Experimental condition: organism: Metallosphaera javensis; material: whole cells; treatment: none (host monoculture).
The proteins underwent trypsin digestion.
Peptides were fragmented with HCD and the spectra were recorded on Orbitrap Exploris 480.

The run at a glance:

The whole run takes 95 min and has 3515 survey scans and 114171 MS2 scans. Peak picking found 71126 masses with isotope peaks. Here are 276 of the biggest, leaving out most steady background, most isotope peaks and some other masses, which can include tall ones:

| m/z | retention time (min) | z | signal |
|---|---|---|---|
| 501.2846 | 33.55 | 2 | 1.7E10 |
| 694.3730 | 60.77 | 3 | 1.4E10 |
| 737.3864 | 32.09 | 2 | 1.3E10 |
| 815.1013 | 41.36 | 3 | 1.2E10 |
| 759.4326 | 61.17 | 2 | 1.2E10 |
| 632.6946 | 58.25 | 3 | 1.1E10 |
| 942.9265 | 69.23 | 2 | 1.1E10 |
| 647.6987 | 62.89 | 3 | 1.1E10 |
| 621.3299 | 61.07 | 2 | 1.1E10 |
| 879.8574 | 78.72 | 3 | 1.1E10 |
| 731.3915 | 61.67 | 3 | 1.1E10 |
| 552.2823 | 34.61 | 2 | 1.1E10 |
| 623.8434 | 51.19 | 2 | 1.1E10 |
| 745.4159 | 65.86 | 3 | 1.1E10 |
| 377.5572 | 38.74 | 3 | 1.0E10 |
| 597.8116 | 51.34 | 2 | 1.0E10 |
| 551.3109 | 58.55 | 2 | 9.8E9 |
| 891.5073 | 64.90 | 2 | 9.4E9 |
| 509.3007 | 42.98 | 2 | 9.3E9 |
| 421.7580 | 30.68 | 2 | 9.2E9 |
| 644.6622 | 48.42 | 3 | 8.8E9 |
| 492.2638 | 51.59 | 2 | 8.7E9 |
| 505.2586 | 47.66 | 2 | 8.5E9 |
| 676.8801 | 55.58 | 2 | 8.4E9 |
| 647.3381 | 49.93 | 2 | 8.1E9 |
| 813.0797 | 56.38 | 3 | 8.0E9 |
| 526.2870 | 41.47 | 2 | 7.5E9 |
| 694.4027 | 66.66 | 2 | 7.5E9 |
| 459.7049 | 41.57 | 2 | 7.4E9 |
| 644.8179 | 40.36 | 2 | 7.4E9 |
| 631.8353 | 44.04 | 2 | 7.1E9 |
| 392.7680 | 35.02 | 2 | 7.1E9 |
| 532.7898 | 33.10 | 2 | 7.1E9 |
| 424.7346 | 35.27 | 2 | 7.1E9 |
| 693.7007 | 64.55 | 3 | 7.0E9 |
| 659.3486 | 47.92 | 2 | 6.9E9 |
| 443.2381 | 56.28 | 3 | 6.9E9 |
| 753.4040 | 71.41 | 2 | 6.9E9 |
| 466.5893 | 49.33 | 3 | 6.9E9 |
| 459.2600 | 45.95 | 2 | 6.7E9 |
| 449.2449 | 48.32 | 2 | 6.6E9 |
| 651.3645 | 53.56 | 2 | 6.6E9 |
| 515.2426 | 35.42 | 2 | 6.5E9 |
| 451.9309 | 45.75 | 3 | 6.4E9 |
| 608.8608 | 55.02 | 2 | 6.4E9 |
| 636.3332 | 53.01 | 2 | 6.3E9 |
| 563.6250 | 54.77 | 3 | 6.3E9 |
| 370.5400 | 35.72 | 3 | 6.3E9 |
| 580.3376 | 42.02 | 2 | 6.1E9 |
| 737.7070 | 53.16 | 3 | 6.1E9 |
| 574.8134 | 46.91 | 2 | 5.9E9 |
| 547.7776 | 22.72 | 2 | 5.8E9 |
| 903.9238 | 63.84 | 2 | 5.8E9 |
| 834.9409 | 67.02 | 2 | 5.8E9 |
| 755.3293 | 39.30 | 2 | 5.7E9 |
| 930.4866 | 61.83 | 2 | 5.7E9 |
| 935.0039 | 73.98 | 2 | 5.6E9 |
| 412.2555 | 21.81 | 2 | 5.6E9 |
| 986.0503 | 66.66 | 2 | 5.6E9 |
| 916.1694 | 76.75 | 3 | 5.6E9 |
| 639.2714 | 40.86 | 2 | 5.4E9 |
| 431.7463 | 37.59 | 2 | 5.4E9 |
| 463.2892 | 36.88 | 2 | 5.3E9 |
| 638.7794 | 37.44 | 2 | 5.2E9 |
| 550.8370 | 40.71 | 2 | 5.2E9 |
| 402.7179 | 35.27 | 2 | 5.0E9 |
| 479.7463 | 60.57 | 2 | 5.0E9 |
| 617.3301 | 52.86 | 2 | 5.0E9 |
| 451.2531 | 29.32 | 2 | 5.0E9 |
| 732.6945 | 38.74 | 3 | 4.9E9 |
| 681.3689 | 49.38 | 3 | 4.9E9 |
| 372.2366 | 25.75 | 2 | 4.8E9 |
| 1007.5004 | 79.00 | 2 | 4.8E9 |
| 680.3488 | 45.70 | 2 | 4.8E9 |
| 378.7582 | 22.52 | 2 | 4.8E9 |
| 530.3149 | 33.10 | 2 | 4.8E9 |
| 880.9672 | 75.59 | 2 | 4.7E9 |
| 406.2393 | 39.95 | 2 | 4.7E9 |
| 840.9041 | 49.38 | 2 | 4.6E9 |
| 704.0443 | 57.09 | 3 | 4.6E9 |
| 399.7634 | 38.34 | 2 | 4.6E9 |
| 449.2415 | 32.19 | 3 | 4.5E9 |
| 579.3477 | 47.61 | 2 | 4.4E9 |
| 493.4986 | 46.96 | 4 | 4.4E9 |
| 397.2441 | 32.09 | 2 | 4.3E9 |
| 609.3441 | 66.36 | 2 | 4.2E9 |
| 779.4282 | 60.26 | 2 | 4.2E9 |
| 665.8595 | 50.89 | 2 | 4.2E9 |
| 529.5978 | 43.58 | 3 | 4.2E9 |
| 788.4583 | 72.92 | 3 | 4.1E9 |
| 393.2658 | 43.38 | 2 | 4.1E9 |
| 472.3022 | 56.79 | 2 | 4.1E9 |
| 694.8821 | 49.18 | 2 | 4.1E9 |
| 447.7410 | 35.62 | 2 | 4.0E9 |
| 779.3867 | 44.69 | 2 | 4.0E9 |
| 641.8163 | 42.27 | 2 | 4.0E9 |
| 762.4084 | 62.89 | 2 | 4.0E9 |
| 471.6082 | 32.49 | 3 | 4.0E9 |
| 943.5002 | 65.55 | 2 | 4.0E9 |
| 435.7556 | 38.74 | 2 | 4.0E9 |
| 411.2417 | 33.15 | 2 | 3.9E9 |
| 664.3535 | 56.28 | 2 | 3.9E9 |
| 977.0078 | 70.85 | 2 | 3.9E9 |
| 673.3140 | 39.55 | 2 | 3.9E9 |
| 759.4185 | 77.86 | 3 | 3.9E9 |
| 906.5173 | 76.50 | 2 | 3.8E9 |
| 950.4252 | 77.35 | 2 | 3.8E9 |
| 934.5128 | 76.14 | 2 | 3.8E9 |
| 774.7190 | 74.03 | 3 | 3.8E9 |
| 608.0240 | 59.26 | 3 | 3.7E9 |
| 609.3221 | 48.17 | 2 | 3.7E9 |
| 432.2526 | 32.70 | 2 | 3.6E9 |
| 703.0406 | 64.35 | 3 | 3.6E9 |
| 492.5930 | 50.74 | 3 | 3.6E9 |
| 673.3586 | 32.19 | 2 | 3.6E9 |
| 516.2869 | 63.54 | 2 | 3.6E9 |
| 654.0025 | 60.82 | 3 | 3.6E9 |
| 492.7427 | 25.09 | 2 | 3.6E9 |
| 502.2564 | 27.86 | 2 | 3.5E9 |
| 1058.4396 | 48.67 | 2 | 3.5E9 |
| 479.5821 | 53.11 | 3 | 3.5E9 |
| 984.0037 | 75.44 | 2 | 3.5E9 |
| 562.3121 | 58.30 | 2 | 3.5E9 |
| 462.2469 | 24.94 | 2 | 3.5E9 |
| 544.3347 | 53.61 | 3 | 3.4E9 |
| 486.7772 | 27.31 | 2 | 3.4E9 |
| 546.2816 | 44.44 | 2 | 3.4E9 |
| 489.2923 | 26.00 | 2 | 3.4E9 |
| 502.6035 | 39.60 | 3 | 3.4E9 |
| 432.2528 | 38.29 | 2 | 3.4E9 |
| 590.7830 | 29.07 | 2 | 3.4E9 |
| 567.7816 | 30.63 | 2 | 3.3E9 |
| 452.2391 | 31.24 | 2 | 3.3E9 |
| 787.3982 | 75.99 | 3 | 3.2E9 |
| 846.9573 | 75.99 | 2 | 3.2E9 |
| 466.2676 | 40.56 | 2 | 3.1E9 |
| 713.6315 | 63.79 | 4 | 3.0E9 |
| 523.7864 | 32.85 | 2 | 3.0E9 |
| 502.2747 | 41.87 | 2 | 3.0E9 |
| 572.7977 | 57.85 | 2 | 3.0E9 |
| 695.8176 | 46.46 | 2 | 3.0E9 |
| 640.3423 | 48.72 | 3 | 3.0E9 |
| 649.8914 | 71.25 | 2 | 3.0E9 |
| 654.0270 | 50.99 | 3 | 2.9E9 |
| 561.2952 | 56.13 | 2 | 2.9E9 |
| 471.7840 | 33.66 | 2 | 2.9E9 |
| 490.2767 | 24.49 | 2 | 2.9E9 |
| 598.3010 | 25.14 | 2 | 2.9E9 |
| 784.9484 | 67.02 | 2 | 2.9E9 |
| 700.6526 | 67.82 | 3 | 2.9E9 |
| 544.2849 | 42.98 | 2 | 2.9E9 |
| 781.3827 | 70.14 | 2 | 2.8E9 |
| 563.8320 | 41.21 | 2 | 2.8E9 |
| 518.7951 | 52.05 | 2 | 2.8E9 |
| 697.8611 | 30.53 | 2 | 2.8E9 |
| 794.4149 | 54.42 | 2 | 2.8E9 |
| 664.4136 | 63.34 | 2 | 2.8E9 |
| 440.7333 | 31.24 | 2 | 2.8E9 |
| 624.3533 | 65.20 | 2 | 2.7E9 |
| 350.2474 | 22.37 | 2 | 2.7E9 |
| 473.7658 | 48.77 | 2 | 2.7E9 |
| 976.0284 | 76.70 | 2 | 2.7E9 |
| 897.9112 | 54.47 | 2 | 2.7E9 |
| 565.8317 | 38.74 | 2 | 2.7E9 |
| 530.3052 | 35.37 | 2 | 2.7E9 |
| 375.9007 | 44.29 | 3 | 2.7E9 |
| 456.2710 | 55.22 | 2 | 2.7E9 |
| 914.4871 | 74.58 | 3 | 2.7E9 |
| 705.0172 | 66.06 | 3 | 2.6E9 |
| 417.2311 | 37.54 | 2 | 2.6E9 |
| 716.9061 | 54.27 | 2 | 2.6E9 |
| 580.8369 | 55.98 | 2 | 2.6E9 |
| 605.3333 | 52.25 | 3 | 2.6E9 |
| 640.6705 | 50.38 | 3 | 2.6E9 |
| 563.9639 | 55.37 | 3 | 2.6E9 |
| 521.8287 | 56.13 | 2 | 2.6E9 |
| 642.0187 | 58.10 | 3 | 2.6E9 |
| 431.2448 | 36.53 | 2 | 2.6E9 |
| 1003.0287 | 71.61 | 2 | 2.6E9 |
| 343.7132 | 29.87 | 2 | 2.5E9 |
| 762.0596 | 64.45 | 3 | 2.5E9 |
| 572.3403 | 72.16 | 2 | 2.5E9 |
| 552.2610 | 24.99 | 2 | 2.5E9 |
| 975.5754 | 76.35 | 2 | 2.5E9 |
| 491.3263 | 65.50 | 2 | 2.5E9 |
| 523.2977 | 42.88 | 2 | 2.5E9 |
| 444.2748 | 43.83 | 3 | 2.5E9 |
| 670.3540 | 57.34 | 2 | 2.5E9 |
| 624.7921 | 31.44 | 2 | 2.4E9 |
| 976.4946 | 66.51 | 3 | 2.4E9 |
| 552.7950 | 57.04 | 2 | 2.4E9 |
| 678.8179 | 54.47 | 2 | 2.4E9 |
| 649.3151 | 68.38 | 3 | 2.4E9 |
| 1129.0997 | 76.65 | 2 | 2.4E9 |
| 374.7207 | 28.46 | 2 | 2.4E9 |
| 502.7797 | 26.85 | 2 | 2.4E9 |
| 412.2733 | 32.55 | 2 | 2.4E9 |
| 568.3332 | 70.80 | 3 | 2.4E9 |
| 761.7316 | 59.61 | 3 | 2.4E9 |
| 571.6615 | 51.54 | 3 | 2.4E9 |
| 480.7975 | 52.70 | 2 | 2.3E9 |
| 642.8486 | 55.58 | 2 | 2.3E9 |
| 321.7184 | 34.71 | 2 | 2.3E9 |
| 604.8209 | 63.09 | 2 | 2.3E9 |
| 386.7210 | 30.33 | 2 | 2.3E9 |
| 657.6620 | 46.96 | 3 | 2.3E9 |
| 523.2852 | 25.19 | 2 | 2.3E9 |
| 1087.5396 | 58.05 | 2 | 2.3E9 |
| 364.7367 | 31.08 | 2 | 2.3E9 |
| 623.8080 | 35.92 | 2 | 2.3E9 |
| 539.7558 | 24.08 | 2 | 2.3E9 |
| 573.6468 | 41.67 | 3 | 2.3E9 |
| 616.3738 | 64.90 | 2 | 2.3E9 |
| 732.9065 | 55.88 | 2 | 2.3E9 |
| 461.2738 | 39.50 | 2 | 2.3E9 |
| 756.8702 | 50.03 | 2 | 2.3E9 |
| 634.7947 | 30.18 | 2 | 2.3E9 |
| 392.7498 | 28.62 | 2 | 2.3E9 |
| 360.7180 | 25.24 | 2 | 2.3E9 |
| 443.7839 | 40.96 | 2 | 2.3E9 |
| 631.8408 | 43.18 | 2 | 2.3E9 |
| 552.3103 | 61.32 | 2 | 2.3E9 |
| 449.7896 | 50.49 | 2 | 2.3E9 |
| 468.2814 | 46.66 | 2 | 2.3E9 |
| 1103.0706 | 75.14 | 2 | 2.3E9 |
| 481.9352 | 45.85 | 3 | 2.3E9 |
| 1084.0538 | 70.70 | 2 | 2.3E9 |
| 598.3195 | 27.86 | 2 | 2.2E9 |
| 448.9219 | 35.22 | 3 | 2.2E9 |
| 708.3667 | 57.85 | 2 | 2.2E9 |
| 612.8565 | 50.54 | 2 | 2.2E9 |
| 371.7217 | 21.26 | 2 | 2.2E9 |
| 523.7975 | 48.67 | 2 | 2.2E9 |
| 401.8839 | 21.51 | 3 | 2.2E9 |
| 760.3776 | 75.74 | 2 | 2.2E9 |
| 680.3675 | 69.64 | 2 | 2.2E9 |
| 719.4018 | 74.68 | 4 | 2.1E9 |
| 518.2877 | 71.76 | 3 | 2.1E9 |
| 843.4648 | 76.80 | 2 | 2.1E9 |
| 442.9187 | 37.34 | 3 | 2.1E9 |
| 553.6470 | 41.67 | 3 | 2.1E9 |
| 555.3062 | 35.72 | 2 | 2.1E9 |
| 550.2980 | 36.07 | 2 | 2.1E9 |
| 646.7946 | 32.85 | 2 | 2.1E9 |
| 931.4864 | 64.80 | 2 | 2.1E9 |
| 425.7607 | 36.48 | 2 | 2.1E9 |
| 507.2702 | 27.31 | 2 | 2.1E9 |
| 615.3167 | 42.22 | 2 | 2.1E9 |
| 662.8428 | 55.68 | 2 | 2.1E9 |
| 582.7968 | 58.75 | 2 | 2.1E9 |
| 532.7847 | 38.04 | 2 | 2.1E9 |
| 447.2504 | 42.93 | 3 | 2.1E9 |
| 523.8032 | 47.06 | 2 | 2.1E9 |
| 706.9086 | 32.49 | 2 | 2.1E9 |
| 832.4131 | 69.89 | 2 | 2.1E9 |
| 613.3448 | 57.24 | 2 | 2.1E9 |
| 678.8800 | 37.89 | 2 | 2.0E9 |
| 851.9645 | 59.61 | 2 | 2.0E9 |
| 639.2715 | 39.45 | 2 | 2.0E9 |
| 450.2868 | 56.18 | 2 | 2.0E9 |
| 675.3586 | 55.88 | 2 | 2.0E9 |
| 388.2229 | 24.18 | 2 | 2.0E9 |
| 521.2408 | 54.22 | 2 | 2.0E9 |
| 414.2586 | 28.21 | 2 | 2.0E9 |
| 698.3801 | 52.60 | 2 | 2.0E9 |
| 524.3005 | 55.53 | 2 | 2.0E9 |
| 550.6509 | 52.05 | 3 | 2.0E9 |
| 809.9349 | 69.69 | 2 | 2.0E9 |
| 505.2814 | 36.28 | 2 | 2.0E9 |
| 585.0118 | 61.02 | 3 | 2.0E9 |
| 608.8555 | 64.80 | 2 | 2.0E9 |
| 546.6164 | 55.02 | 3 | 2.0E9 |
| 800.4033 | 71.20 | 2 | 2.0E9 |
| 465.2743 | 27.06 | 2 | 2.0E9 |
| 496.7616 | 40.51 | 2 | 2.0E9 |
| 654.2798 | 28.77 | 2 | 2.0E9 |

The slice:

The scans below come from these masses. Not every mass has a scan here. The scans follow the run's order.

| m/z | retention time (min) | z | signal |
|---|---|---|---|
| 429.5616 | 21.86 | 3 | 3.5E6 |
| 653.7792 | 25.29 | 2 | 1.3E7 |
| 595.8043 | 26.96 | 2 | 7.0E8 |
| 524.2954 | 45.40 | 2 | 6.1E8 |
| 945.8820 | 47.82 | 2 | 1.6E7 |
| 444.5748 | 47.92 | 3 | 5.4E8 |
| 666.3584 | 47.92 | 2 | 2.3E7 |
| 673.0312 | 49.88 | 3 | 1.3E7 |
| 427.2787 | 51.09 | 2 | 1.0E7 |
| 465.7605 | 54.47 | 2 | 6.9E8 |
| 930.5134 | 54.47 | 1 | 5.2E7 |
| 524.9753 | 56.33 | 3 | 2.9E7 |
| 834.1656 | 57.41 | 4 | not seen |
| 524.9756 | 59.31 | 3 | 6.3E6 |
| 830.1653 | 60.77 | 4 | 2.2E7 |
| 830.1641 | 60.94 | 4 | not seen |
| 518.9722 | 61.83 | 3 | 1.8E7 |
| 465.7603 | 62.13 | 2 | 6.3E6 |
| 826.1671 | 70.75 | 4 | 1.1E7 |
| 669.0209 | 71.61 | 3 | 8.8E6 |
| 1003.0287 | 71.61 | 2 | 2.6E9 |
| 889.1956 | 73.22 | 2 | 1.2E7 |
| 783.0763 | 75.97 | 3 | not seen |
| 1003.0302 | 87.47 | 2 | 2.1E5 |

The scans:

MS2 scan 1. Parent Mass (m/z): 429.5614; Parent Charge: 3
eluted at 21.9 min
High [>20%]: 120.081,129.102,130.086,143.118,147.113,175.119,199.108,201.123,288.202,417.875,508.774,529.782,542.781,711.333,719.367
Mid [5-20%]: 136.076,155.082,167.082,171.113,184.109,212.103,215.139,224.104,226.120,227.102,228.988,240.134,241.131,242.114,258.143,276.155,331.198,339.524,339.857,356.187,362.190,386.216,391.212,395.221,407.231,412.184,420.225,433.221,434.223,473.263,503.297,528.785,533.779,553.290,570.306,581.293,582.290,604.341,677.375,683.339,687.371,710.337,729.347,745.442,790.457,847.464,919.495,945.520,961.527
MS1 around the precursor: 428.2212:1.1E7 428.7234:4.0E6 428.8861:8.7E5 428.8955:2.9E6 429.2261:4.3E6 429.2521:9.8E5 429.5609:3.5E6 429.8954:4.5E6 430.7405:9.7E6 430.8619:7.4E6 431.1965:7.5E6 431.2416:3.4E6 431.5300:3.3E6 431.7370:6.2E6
Hits: no reliable match

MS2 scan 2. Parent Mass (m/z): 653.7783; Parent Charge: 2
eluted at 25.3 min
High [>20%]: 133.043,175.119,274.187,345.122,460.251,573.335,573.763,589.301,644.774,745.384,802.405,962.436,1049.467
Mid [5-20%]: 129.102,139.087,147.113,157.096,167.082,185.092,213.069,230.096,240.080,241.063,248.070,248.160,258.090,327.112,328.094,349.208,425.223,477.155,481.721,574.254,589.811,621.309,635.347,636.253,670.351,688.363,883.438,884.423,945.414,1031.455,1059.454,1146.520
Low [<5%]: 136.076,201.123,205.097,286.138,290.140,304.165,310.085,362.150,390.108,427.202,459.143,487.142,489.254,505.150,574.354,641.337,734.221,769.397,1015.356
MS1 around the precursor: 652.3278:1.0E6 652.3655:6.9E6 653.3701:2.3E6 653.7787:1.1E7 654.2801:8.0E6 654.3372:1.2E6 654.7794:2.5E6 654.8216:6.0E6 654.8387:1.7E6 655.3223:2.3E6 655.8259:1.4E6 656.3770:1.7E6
Hits:
- C[Carbamidomethyl]PSC[Carbamidomethyl]GGDLGEVR 99%
Assigned peaks: y1 175.119 | y2 274.187 | y4 460.251 | y5 573.335 | y6 688.363 | y7 745.384 | y8 802.405 | y9 962.436 | y9^2 481.721 | y10 1049.467 | y11 1146.520 | y11^2 573.763 | b2 258.090 | b3 345.122 | b4 505.150 | b7 734.221 | y6-18 670.351 | y9-17 945.414 | y10-18 1031.455 | b2-18 240.080 | b3-18 327.112 | b4-18 487.142 | b10-18 1015.356 | a1 133.043 | a2 230.096 | a4 477.155 | p-18^2 644.774 | internal PS-28 157.096 | internal PS-18 167.082 | internal PS 185.092 | internal SC[Carbamidomethyl] 248.070 | internal GDL 286.138 | internal C[Carbamidomethyl]GGD 390.108

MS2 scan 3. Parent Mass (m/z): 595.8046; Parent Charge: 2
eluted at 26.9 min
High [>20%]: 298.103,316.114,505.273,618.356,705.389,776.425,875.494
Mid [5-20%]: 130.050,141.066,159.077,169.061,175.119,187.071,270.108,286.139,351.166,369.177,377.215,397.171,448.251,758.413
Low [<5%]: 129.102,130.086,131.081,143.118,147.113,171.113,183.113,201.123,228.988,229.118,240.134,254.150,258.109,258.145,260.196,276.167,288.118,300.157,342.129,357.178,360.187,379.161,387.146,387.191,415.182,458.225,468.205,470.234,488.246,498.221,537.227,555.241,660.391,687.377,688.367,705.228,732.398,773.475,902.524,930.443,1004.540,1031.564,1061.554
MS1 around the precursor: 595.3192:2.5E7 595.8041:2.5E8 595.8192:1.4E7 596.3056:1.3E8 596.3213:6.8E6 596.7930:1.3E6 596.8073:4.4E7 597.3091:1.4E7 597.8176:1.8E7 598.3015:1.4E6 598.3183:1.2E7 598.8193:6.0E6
Hits:
- EEKGELTQTR 70%
- another sequence or form 30%
Assigned peaks: y1 175.119 | y2 276.167 | y4 505.273 | y5 618.356 | y9 1061.554 | b3 387.191 | b8^2 458.225 | y4-17 488.246 | b3-18 369.177 | b5-18 555.241

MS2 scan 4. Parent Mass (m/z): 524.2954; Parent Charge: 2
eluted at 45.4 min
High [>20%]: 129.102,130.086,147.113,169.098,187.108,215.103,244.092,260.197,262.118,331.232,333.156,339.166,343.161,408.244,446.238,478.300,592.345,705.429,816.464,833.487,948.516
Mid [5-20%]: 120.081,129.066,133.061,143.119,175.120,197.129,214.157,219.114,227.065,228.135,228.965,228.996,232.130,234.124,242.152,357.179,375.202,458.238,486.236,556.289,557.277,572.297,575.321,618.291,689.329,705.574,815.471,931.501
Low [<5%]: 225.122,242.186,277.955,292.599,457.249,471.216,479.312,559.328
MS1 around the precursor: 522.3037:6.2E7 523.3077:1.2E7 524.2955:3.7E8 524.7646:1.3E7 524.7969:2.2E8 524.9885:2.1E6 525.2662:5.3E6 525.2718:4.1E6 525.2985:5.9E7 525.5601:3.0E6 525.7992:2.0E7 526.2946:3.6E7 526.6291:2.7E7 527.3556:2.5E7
Hits:
- VDQINFALK 99%
Assigned peaks: y1 147.113 | y2 260.197 | y3 331.232 | y4 478.300 | y5 592.345 | y6 705.429 | y7 833.487 | y8 948.516 | b2 215.103 | b3 343.161 | y1-18 129.102 | y1-17 130.086 | y2-18 242.186 | y5-17 575.321 | y7-17 816.464 | a2 187.108 | internal FA 219.114 | internal IN 228.135 | internal NF-28 234.124 | internal DQ 244.092 | internal NF 262.118 | internal NFA 333.156 | internal DQI 357.179 | internal INF 375.202 | internal INFA 446.238 | internal DQIN 471.216 | imm F 120.081

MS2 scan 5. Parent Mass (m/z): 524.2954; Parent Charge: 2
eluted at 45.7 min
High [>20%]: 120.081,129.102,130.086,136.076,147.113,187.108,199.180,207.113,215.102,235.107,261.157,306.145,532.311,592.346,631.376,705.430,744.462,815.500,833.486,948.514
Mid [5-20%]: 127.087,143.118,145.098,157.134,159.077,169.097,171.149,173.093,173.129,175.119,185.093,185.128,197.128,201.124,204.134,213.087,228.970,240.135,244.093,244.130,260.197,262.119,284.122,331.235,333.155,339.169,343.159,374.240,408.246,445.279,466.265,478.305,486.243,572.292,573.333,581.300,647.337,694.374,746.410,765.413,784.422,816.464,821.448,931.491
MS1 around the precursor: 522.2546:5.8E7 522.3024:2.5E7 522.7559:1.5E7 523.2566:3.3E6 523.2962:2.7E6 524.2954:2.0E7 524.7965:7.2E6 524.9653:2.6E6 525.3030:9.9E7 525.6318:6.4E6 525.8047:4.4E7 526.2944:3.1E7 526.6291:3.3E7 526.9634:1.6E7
The same precursor as scan 4 and at about the same time. The peaks in common include that scan's y1, y2, y3, y4, y5, y6, y7 and y8.
Hits:
- VDQINFALK 99%
Assigned peaks: y1 147.113 | y2 260.197 | y3 331.235 | y4 478.305 | y5 592.346 | y6 705.430 | y7 833.486 | y8 948.514 | b2 215.102 | b3 343.159 | y1-18 129.102 | y1-17 130.086 | y7-17 816.464 | y8-17 931.491 | a2 187.108 | internal NFA 333.155 | imm F 120.081

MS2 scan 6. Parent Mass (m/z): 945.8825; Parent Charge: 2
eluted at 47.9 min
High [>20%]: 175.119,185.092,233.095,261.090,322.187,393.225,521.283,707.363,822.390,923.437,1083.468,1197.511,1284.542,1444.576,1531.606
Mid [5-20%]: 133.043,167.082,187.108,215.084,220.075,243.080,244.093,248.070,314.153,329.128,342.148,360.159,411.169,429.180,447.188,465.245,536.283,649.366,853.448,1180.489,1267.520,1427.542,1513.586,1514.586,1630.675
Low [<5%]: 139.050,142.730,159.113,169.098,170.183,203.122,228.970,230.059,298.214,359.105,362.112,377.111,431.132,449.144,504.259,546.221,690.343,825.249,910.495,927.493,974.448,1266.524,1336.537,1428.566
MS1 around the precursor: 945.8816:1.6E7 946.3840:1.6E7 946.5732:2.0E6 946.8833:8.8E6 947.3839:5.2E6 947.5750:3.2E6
Hits:
- EMVSC[Carbamidomethyl]SNC[Carbamidomethyl]TDWQAFR 99%
Assigned peaks: y1 175.119 | y2 322.187 | y3 393.225 | y4 521.283 | y5 707.363 | y6 822.390 | y7 923.437 | y8 1083.468 | y9 1197.511 | y10 1284.542 | y11 1444.576 | y12 1531.606 | y13 1630.675 | b2 261.090 | b3 360.159 | b4 447.188 | y4-17 504.259 | y5-17 690.343 | y9-17 1180.489 | y10-18 1266.524 | y10-17 1267.520 | y11-17 1427.542 | y12-18 1513.586 | y12-17 1514.586 | b2-18 243.080 | b3-18 342.148 | b4-18 429.180 | a2 233.095 | internal VS-28 159.113 | internal VS-18 169.098 | internal VS 187.108 | internal SC[Carbamidomethyl]-28 220.075 | internal SC[Carbamidomethyl]-18 230.059 | internal SC[Carbamidomethyl] 248.070 | internal C[Carbamidomethyl]TD-18 359.105 | internal C[Carbamidomethyl]SN 362.112 | internal C[Carbamidomethyl]TD 377.111 | internal SC[Carbamidomethyl]SN 449.144 | imm C(cam) 133.043

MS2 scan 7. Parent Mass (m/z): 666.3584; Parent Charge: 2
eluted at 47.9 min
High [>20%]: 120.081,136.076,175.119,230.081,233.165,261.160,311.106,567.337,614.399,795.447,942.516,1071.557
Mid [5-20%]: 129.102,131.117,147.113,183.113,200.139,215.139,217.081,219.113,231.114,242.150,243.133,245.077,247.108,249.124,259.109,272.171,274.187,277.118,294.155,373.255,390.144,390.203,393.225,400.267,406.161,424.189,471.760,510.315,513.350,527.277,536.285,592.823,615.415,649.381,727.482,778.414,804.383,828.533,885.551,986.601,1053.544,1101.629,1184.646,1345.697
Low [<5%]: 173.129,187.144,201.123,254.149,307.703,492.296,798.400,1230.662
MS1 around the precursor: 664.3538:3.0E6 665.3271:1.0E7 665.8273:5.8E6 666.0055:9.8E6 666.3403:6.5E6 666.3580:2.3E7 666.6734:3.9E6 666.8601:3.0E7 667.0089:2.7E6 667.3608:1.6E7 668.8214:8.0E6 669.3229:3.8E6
Hits:
- FLEFDVGHIVR 99%
Assigned peaks: y1 175.119 | y2 274.187 | y7 795.447 | y8 942.516 | y8^2 471.760 | y9 1071.557 | y9^2 536.285 | y10 1184.646 | y10^2 592.823 | b2 261.160 | b3 390.203 | y7-17 778.414 | y9-18 1053.544 | y9-18^2 527.277 | a2 233.165 | internal LE-28 215.139 | internal LE 243.133 | internal EF-28 249.124 | internal EF-18 259.109 | internal EF 277.118 | internal VGH 294.155 | imm F 120.081
Probably co-isolated: YM[Oxidation]LQVDEDTGTITIKPR (3+, m/z 666.01): y2 272.171 | b2 311.106 | y3 400.267 | b3 424.189 | y4 513.350 | y5 614.399 | y6 727.482 | y7 828.533 | y8 885.551 | y9 986.601 | y10 1101.629 | y11 1230.662 | y12 1345.697

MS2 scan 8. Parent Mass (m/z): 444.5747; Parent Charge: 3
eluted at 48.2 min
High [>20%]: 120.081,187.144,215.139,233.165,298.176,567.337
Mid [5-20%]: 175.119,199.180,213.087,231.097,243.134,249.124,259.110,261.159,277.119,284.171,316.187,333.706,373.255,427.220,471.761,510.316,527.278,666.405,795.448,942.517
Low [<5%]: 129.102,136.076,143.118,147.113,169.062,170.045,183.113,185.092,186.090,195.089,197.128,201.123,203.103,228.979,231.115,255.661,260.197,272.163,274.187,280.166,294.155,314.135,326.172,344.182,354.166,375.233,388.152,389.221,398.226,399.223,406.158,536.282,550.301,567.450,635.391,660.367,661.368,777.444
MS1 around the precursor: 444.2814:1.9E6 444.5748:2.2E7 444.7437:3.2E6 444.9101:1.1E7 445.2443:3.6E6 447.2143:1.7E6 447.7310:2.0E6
The same neutral mass as scan 7, at another charge and at about the same time. Recurring here: scan 7's b2, y1, y2, y7, y8, y8^2 and y9^2.
Hits:
- FLEFDVGHIVR 99%
Assigned peaks: y1 175.119 | y2 274.187 | y7 795.448 | y7^2 398.226 | y8 942.517 | y8^2 471.761 | y9^2 536.282 | b2 261.159 | y7-18^2 389.221 | y9-18^2 527.278 | a2 233.165 | internal VGH 294.155 | imm F 120.081

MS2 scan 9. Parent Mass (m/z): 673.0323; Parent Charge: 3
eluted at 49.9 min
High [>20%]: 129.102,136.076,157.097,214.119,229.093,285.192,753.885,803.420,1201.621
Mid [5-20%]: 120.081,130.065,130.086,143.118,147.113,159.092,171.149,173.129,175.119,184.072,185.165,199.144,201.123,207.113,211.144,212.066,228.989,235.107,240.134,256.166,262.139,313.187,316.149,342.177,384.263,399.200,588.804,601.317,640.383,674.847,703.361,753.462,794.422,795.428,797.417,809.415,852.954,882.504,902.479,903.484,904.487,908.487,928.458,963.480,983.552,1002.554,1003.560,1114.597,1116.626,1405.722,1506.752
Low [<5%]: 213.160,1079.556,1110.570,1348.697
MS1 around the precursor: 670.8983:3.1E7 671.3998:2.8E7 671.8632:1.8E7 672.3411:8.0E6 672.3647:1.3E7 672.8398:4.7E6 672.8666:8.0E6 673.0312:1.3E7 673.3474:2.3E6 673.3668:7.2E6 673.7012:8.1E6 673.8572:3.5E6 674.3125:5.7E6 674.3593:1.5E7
Hits: none found

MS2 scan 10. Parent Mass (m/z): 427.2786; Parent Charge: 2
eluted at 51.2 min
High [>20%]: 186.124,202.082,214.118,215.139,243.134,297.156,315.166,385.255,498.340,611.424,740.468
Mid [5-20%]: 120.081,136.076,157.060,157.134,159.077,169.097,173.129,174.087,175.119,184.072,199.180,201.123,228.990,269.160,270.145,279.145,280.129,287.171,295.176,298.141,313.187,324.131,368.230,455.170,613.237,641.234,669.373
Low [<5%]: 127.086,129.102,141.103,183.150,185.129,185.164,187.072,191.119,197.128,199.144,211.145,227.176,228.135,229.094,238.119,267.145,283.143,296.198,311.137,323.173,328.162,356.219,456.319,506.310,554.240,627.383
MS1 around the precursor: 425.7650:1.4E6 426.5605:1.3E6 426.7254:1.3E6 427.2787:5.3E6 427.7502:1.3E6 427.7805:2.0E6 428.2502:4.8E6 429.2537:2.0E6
Hits:
- IEIIPLR 98%
Assigned peaks: y1 175.119 | y3 385.255 | y4 498.340 | y5 611.424 | y6 740.468 | b2 243.134 | b3 356.219 | y3-17 368.230 | a2 215.139

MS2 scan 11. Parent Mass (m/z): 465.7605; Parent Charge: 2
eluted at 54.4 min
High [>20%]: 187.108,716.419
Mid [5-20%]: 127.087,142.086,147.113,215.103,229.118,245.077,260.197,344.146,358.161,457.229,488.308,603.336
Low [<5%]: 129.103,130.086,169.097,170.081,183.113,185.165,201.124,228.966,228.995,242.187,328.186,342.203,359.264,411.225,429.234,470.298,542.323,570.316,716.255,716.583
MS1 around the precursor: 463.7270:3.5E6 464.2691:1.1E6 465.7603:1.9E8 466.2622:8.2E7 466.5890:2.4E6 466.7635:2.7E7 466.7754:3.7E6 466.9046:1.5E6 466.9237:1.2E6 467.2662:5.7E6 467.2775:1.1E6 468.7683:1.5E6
Hits:
- DVLDEVIK 99%
Assigned peaks: y1 147.113 | y2 260.197 | y3 359.264 | y4 488.308 | y5 603.336 | y6 716.419 | b2 215.103 | b3 328.186 | y1-18 129.103 | y1-17 130.086 | y2-18 242.187 | y4-18 470.298 | a2 187.108 | internal LD-28 201.124 | internal LD 229.118 | internal DE 245.077 | internal EVI 342.203 | internal DEV 344.146 | internal LDE 358.161 | internal VLDE 457.229

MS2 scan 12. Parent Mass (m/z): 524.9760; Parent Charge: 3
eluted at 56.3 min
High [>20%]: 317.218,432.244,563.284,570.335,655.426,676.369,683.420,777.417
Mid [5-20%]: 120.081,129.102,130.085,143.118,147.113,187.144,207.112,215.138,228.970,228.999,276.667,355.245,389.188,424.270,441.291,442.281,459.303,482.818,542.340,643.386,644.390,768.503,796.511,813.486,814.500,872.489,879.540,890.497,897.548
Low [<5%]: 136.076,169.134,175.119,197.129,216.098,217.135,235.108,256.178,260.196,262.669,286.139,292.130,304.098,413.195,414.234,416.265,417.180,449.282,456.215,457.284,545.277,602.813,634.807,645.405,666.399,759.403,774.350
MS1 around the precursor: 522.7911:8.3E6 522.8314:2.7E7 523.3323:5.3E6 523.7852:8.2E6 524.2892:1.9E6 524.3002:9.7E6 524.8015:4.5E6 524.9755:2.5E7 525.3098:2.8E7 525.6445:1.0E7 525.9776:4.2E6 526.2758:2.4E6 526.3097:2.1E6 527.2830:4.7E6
Hits:
- RVVSQLLTLMDGIK 99%
Assigned peaks: y1 147.113 | y2 260.196 | y3 317.218 | y4 432.244 | y5 563.284 | y6 676.369 | y7 777.417 | y8 890.497 | b2 256.178 | b3 355.245 | b4 442.281 | b5 570.335 | b6 683.420 | b7 796.511 | b8 897.548 | b8^2 449.282 | y1-18 129.102 | y1-17 130.085 | y4-18 414.234 | y5-18 545.277 | y7-18 759.403 | y8-18 872.489 | b2-17^2 120.081 | b4-18 424.270 | b5-18^2 276.667 | b6-17 666.399 | b8-18 879.540 | a5 542.340 | a6 655.426 | internal LT-28 187.144 | internal LT-18 197.129 | internal LT 215.138 | internal SQ 216.098 | internal DGI 286.139 | internal MDG 304.098 | internal LMDG 417.180

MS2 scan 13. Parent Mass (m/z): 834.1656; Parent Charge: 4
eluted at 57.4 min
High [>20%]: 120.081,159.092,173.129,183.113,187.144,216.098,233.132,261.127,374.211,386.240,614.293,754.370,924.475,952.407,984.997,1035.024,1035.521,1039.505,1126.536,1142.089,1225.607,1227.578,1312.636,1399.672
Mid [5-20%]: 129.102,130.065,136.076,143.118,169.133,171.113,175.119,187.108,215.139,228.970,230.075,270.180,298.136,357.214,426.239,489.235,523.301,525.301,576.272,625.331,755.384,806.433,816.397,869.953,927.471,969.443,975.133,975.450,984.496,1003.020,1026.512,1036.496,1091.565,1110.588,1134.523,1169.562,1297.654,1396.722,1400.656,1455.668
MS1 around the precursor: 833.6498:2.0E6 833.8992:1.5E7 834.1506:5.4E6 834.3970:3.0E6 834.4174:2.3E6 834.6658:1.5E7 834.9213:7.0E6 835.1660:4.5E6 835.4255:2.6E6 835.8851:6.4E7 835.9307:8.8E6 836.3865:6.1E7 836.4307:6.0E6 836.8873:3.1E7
Hits:
- M[Oxidation]LIDSFNDVTITNDGATIVKEM[Oxidation]EIQHPAAK 99%
Assigned peaks: y4 386.240 | y5 523.301 | y10 1169.562 | y11 1297.654 | y12 1396.722 | y16^2 869.953 | y17^2 927.471 | y18^2 984.496 | y19^2 1035.024 | y20^2 1091.565 | y21^2 1142.089 | b2 261.127 | b3 374.211 | b4 489.235 | b5 576.272 | b8 952.407 | b28^3 1039.505 | y1-18 129.102 | y19-64^2 1003.020 | y19-17^2 1026.512 | b10-18 1134.523 | a2 233.132 | internal VKE 357.214 | imm F 120.081 | y18^2 isotope 984.997 | y19^2 isotope 1035.521

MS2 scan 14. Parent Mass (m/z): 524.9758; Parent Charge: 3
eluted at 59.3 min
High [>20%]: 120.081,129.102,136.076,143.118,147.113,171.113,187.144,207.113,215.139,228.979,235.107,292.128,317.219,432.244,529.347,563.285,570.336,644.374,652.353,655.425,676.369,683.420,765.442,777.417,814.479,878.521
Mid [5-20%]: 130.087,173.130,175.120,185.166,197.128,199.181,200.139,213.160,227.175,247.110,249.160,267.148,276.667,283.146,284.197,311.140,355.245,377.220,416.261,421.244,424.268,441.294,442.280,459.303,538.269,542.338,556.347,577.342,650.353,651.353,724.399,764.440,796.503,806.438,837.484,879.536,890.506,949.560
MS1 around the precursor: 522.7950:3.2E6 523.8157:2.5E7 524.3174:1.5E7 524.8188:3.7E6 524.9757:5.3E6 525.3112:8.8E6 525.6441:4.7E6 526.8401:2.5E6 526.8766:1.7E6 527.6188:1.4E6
Same precursor as scan 12, but 3 min later. Recurring here: scan 12's b7, y1, y3, y4, y5, y6, y7 and y8.
Hits:
- RVVSQLLTLMDGIK 99%
Assigned peaks: y1 147.113 | y3 317.219 | y4 432.244 | y5 563.285 | y6 676.369 | y7 777.417 | y8 890.506 | b3 355.245 | b4 442.280 | b5 570.336 | b6 683.420 | b7 796.503 | y1-18 129.102 | y1-17 130.087 | b2-17^2 120.081 | b4-18 424.268 | b5-18^2 276.667 | b8-18 879.536 | a5 542.338 | a6 655.425

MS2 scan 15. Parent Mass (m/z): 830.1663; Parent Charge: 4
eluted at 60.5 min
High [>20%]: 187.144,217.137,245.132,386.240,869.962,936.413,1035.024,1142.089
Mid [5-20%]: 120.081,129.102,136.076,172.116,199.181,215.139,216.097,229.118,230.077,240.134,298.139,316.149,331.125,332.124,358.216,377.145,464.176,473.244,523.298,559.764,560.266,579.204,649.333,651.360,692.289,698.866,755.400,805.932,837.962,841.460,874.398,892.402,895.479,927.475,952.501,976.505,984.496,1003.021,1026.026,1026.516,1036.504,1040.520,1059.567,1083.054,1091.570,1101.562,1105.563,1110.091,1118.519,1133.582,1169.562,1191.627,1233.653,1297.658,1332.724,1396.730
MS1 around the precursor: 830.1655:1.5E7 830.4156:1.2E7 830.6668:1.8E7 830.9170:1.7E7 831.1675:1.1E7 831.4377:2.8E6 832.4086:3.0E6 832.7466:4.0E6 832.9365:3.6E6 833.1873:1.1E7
Relative to scan 13, the neutral mass is about 16.00 Da lighter. Shared peaks include that scan's y11, y12, y16^2, y17^2, y18^2, y19^2, y20^2 and y21^2. Moved by the same mass: that scan's b2 to 245.132, b3 to 358.216, b4 to 473.244, b8 to 936.413.
Hits:
- MLIDSFNDVTITNDGATIVKEM[Oxidation]EIQHPAAK 99%
Assigned peaks: y4 386.240 | y5 523.298 | y6 651.360 | y9 1040.520 | y10 1169.562 | y11 1297.658 | y11^2 649.333 | y12 1396.730 | y12^2 698.866 | y14^2 805.932 | y16^2 869.962 | y17^2 927.475 | y18^2 984.496 | y19^2 1035.024 | y20^2 1091.570 | y21^2 1142.089 | y22^2 1191.627 | b2 245.132 | b3 358.216 | b4 473.244 | b8 936.413 | y1-18 129.102 | y10-64 1105.563 | y11-64 1233.653 | y12-64 1332.724 | y16-64^2 837.962 | y17-64^2 895.479 | y18-64^2 952.501 | y19-64^2 1003.021 | y19-17^2 1026.516 | y20-64^2 1059.567 | y20-17^2 1083.054 | y21-64^2 1110.091 | y21-17^2 1133.582 | b10-18 1118.519 | a2 217.137 | internal TI-28 187.144 | internal TI 215.139 | internal TN 216.097 | internal ID 229.118 | internal ND 230.077 | internal PAA 240.134 | internal IDS-18 298.139 | internal IDS 316.149 | internal TND 331.125 | internal FND 377.145 | internal DSFN 464.176 | imm F 120.081

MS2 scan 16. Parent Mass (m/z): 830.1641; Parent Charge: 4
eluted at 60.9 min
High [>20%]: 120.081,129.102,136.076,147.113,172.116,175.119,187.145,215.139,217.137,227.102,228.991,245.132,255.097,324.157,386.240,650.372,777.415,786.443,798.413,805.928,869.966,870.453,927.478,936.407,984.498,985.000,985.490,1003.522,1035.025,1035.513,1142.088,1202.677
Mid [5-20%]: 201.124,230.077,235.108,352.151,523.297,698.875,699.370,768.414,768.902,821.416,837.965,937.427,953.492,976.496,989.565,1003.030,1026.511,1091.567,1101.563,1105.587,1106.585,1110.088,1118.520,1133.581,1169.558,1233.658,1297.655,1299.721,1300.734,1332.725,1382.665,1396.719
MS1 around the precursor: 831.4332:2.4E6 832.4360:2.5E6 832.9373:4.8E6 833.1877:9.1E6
The same precursor as scan 15 and at about the same time. Recurring here: that scan's y12^2, y14^2, y16^2, y17^2, y18^2, y19^2, y20^2 and y21^2.
Hits:
- MLIDSFNDVTITNDGATIVKEM[Oxidation]EIQHPAAK 99%
Assigned peaks: y1 147.113 | y4 386.240 | y5 523.297 | y10 1169.558 | y11 1297.655 | y12 1396.719 | y12^2 698.875 | y14^2 805.928 | y16^2 869.966 | y17^2 927.478 | y18^2 984.498 | y19^2 1035.025 | y20^2 1091.567 | y21^2 1142.088 | b2 245.132 | b8 936.407 | y1-18 129.102 | y2-17 201.124 | y11-64 1233.658 | y12-64 1332.725 | y16-64^2 837.965 | y19-17^2 1026.511 | y21-64^2 1110.088 | y21-17^2 1133.581 | b10-18 1118.520 | a2 217.137 | imm F 120.081 | y12^2 isotope 699.370 | y18^2 isotope 985.000

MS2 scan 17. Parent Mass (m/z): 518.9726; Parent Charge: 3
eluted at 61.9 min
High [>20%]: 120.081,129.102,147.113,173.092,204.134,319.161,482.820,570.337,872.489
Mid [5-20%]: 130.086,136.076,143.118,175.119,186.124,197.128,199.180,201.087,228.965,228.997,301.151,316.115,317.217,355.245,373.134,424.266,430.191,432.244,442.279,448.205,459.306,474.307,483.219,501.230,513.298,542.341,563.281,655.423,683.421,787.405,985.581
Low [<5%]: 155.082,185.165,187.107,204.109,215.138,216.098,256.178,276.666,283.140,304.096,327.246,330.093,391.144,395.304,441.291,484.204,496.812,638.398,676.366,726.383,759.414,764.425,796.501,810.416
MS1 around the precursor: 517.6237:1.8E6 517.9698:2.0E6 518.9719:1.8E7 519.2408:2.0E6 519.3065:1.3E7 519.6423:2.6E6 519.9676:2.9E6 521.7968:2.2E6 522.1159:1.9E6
Against scan 14, the neutral mass is about 18.01 Da lighter. The peaks in common include scan 14's b5, b6, b7, y1, y3, y4, y5 and y6. Moved by the same mass: that scan's y7 to 759.414, y8 to 872.489.
Hits:
- RVVSQLLT[Dehydrated]LMDGIK 85%
- another sequence or form 15%
Assigned peaks: y1 147.113 | y3 317.217 | y4 432.244 | y5 563.281 | y6 676.366 | y7 759.414 | y8 872.489 | y9 985.581 | b2 256.178 | b3 355.245 | b4 442.279 | b5 570.337 | b6 683.421 | b7 796.501 | b9^2 496.812 | y1-18 129.102 | y1-17 130.086 | b2-17^2 120.081 | b4-18 424.266 | b5-18^2 276.666 | a3 327.246 | a5 542.341 | a6 655.423 | p-17^3 513.298 | internal MDG 304.096

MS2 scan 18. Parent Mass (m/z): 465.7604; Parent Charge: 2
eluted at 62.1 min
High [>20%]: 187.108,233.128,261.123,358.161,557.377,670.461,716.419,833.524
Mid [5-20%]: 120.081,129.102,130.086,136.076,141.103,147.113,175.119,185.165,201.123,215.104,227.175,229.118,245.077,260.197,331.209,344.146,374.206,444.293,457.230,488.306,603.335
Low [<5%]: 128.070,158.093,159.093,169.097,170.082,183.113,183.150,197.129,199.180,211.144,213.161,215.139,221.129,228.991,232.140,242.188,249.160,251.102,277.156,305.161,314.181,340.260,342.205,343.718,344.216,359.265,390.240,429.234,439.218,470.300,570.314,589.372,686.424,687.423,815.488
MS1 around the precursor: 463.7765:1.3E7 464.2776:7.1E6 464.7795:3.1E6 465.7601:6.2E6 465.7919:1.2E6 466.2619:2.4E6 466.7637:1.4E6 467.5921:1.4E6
Same precursor as scan 11, but 8 min later. Shared peaks include that scan's b2, y1, y2, y3, y4, y5 and y6.
Hits:
- DVLDEVIK 99%
Assigned peaks: y1 147.113 | y2 260.197 | y3 359.265 | y4 488.306 | y5 603.335 | y6 716.419 | y7 815.488 | b2 215.104 | y1-18 129.102 | y1-17 130.086 | y2-18 242.188 | y4-18 470.300 | a2 187.108 | internal EVI 342.205 | internal DEV 344.146 | internal LDE 358.161 | internal VLDE 457.230

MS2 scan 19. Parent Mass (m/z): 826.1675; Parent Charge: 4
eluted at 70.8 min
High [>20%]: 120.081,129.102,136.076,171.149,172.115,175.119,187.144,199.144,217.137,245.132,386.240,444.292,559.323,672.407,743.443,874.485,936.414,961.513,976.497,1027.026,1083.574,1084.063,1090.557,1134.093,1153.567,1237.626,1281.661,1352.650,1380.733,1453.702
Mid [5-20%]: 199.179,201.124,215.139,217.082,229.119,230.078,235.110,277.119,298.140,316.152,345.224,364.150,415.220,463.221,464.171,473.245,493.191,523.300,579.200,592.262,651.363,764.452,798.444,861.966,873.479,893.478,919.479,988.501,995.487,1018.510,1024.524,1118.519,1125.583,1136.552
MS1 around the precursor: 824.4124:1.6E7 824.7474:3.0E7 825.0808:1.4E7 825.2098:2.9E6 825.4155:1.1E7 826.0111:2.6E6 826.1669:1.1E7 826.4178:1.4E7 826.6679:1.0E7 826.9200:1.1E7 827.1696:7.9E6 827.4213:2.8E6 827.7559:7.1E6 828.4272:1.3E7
Relative to scan 16, the neutral mass is about 15.99 Da lighter. Recurring here: that scan's b2, b8, y4 and y5. Moved by the same mass, divided by the ion's charge: scan 16's y10 to 1153.567, y11 to 1281.661, y12 to 1380.733, y16^2 to 861.966, y17^2 to 919.479.
Hits:
- MLIDSFNDVTITNDGATIVKEMEIQHPAAK 99%
Assigned peaks: y4 386.240 | y5 523.300 | y6 651.363 | y7 764.452 | y8 893.478 | y9 1024.524 | y10 1153.567 | y11 1281.661 | y12 1380.733 | y16^2 861.966 | y17^2 919.479 | y18^2 976.497 | y19^2 1027.026 | y20^2 1083.574 | y21^2 1134.093 | b2 245.132 | b4 473.245 | b8 936.414 | y1-18 129.102 | y2-17 201.124 | y19-17^2 1018.510 | y21-17^2 1125.583 | b10-18 1118.519 | a2 217.137 | internal TI-28 187.144 | internal TI 215.139 | internal ID 229.119 | internal ND 230.078 | internal SF 235.110 | internal IDS-18 298.140 | internal IDS 316.152 | internal IDSF 463.221 | imm F 120.081

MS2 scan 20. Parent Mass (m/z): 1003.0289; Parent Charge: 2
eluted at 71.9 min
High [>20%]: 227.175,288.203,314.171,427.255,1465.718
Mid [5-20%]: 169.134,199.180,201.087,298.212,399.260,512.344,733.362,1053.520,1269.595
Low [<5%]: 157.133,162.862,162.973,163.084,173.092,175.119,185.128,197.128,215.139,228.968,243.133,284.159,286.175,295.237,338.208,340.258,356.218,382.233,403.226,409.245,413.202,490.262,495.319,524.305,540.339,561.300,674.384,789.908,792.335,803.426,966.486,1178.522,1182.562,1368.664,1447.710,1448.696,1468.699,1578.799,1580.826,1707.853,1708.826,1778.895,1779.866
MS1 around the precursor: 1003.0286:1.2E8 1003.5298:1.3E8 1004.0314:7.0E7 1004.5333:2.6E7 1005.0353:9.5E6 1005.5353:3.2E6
Hits:
- ILAEIPVSESYELASDLR 99%
Assigned peaks: y1 175.119 | y2 288.203 | y3 403.226 | y4 490.262 | y5 561.300 | y6 674.384 | y7 803.426 | y8 966.486 | y9 1053.520 | y10 1182.562 | y11 1269.595 | y12 1368.664 | y13 1465.718 | y13^2 733.362 | y14 1578.799 | y14^2 789.908 | y15 1707.853 | y16 1778.895 | b2 227.175 | b3 298.212 | b4 427.255 | b5 540.339 | y13-18 1447.710 | y13-17 1448.696 | b4-18 409.245 | a2 199.180 | a4 399.260 | a5 512.344 | internal LA-28 157.133 | internal PV-28 169.134 | internal AE-28 173.092 | internal LA 185.128 | internal PV 197.128 | internal AE 201.087 | internal EI-28 215.139 | internal EI 243.133 | internal PVS 284.159 | internal LAE 314.171 | internal PVSE 413.202

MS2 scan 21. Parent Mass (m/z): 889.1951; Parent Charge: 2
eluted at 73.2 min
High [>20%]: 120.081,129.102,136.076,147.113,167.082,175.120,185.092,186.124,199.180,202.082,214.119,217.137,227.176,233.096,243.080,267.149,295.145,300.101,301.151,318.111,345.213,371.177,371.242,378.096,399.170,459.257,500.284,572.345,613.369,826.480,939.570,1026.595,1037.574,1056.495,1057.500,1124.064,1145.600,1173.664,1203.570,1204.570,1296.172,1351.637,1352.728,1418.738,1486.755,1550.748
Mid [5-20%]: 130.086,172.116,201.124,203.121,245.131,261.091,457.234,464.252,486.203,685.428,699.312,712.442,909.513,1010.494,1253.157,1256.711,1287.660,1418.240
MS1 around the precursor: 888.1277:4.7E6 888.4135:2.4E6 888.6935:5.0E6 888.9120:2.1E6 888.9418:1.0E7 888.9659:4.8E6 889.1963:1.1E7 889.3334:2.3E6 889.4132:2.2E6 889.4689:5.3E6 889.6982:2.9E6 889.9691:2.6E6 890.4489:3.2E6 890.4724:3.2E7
Hits: none found

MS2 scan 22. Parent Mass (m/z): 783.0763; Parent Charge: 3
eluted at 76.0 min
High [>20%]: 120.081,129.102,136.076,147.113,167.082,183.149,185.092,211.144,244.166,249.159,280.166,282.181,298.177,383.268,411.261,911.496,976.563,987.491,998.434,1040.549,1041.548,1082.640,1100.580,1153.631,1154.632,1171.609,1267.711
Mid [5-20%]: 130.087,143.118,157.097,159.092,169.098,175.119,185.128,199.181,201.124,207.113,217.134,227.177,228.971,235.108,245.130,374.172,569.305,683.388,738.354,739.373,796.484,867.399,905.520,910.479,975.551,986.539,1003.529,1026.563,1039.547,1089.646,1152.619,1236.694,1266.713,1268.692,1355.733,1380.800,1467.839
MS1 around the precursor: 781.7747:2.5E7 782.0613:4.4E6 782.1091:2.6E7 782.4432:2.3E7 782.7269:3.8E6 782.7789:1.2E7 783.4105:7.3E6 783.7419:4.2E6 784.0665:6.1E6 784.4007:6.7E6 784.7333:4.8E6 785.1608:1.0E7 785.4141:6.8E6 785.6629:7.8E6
Hits:
- KIGIWIDEAPLIMEVDYWR 85%
- another sequence or form 15%
Assigned peaks: y1 175.119 | y5 738.354 | y6 867.399 | y7 998.434 | b9 1026.563 | b11 1236.694 | b3-17 282.181 | imm Y 136.076 | imm W 159.092

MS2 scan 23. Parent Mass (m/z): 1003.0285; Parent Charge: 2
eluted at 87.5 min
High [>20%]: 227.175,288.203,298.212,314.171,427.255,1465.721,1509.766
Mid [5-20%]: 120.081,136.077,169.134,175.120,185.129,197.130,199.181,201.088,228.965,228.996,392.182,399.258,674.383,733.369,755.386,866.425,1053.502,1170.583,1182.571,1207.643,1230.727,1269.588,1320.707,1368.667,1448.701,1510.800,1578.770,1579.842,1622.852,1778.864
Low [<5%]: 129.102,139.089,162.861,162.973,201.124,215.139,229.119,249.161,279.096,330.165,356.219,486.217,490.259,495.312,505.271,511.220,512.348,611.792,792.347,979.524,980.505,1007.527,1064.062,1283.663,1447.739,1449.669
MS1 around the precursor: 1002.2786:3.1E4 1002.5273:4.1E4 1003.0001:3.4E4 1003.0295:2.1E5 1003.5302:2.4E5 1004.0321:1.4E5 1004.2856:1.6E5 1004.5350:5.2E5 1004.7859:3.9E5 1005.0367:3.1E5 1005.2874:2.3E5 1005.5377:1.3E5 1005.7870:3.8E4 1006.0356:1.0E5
Same precursor as scan 20, but 16 min later. Shared peaks include scan 20's y9, y10, y11, y12, y13, y13^2, y14 and y16.
Hits:
- ILAEIPVSESYELASDLR 99%
Assigned peaks: y1 175.120 | y2 288.203 | y4 490.259 | y6 674.383 | y9 1053.502 | y10 1182.571 | y11 1269.588 | y12 1368.667 | y13 1465.721 | y13^2 733.369 | y14 1578.770 | y16 1778.864 | b2 227.175 | b3 298.212 | b4 427.255 | y13-17 1448.701 | a2 199.181 | a4 399.258 | internal PV-28 169.134 | internal LA 185.129 | internal PV 197.130 | internal AE 201.088 | internal DL-28 201.124 | internal DL 229.119 | internal LAE 314.171 | imm Y 136.077

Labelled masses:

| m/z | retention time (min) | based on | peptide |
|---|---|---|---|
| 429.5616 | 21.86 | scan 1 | not assigned |
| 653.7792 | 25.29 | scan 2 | C[Carbamidomethyl]PSC[Carbamidomethyl]GGDLGEVR |
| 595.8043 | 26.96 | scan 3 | EEKGELTQTR (uncertain) |
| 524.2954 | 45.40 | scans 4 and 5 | VDQINFALK |
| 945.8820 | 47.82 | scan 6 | EMVSC[Carbamidomethyl]SNC[Carbamidomethyl]TDWQAFR |
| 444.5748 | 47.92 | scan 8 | FLEFDVGHIVR |
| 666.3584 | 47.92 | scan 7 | FLEFDVGHIVR |
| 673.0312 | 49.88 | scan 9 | not assigned |
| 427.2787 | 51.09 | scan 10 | IEIIPLR |
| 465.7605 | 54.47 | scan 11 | DVLDEVIK |
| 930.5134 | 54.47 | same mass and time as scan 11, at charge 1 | DVLDEVIK |
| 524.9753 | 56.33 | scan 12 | RVVSQLLTLMDGIK |
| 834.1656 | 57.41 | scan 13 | M[Oxidation]LIDSFNDVTITNDGATIVKEM[Oxidation]EIQHPAAK |
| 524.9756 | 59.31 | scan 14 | RVVSQLLTLMDGIK |
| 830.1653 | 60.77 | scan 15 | MLIDSFNDVTITNDGATIVKEM[Oxidation]EIQHPAAK |
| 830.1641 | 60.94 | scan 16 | MLIDSFNDVTITNDGATIVKEM[Oxidation]EIQHPAAK |
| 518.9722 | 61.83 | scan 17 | RVVSQLLT[Dehydrated]LMDGIK |
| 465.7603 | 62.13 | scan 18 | DVLDEVIK |
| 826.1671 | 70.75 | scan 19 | MLIDSFNDVTITNDGATIVKEMEIQHPAAK |
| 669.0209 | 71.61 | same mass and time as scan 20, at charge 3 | ILAEIPVSESYELASDLR |
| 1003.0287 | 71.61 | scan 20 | ILAEIPVSESYELASDLR |
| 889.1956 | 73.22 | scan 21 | not assigned |
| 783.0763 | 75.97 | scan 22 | KIGIWIDEAPLIMEVDYWR |
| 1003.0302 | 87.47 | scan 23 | ILAEIPVSESYELASDLR |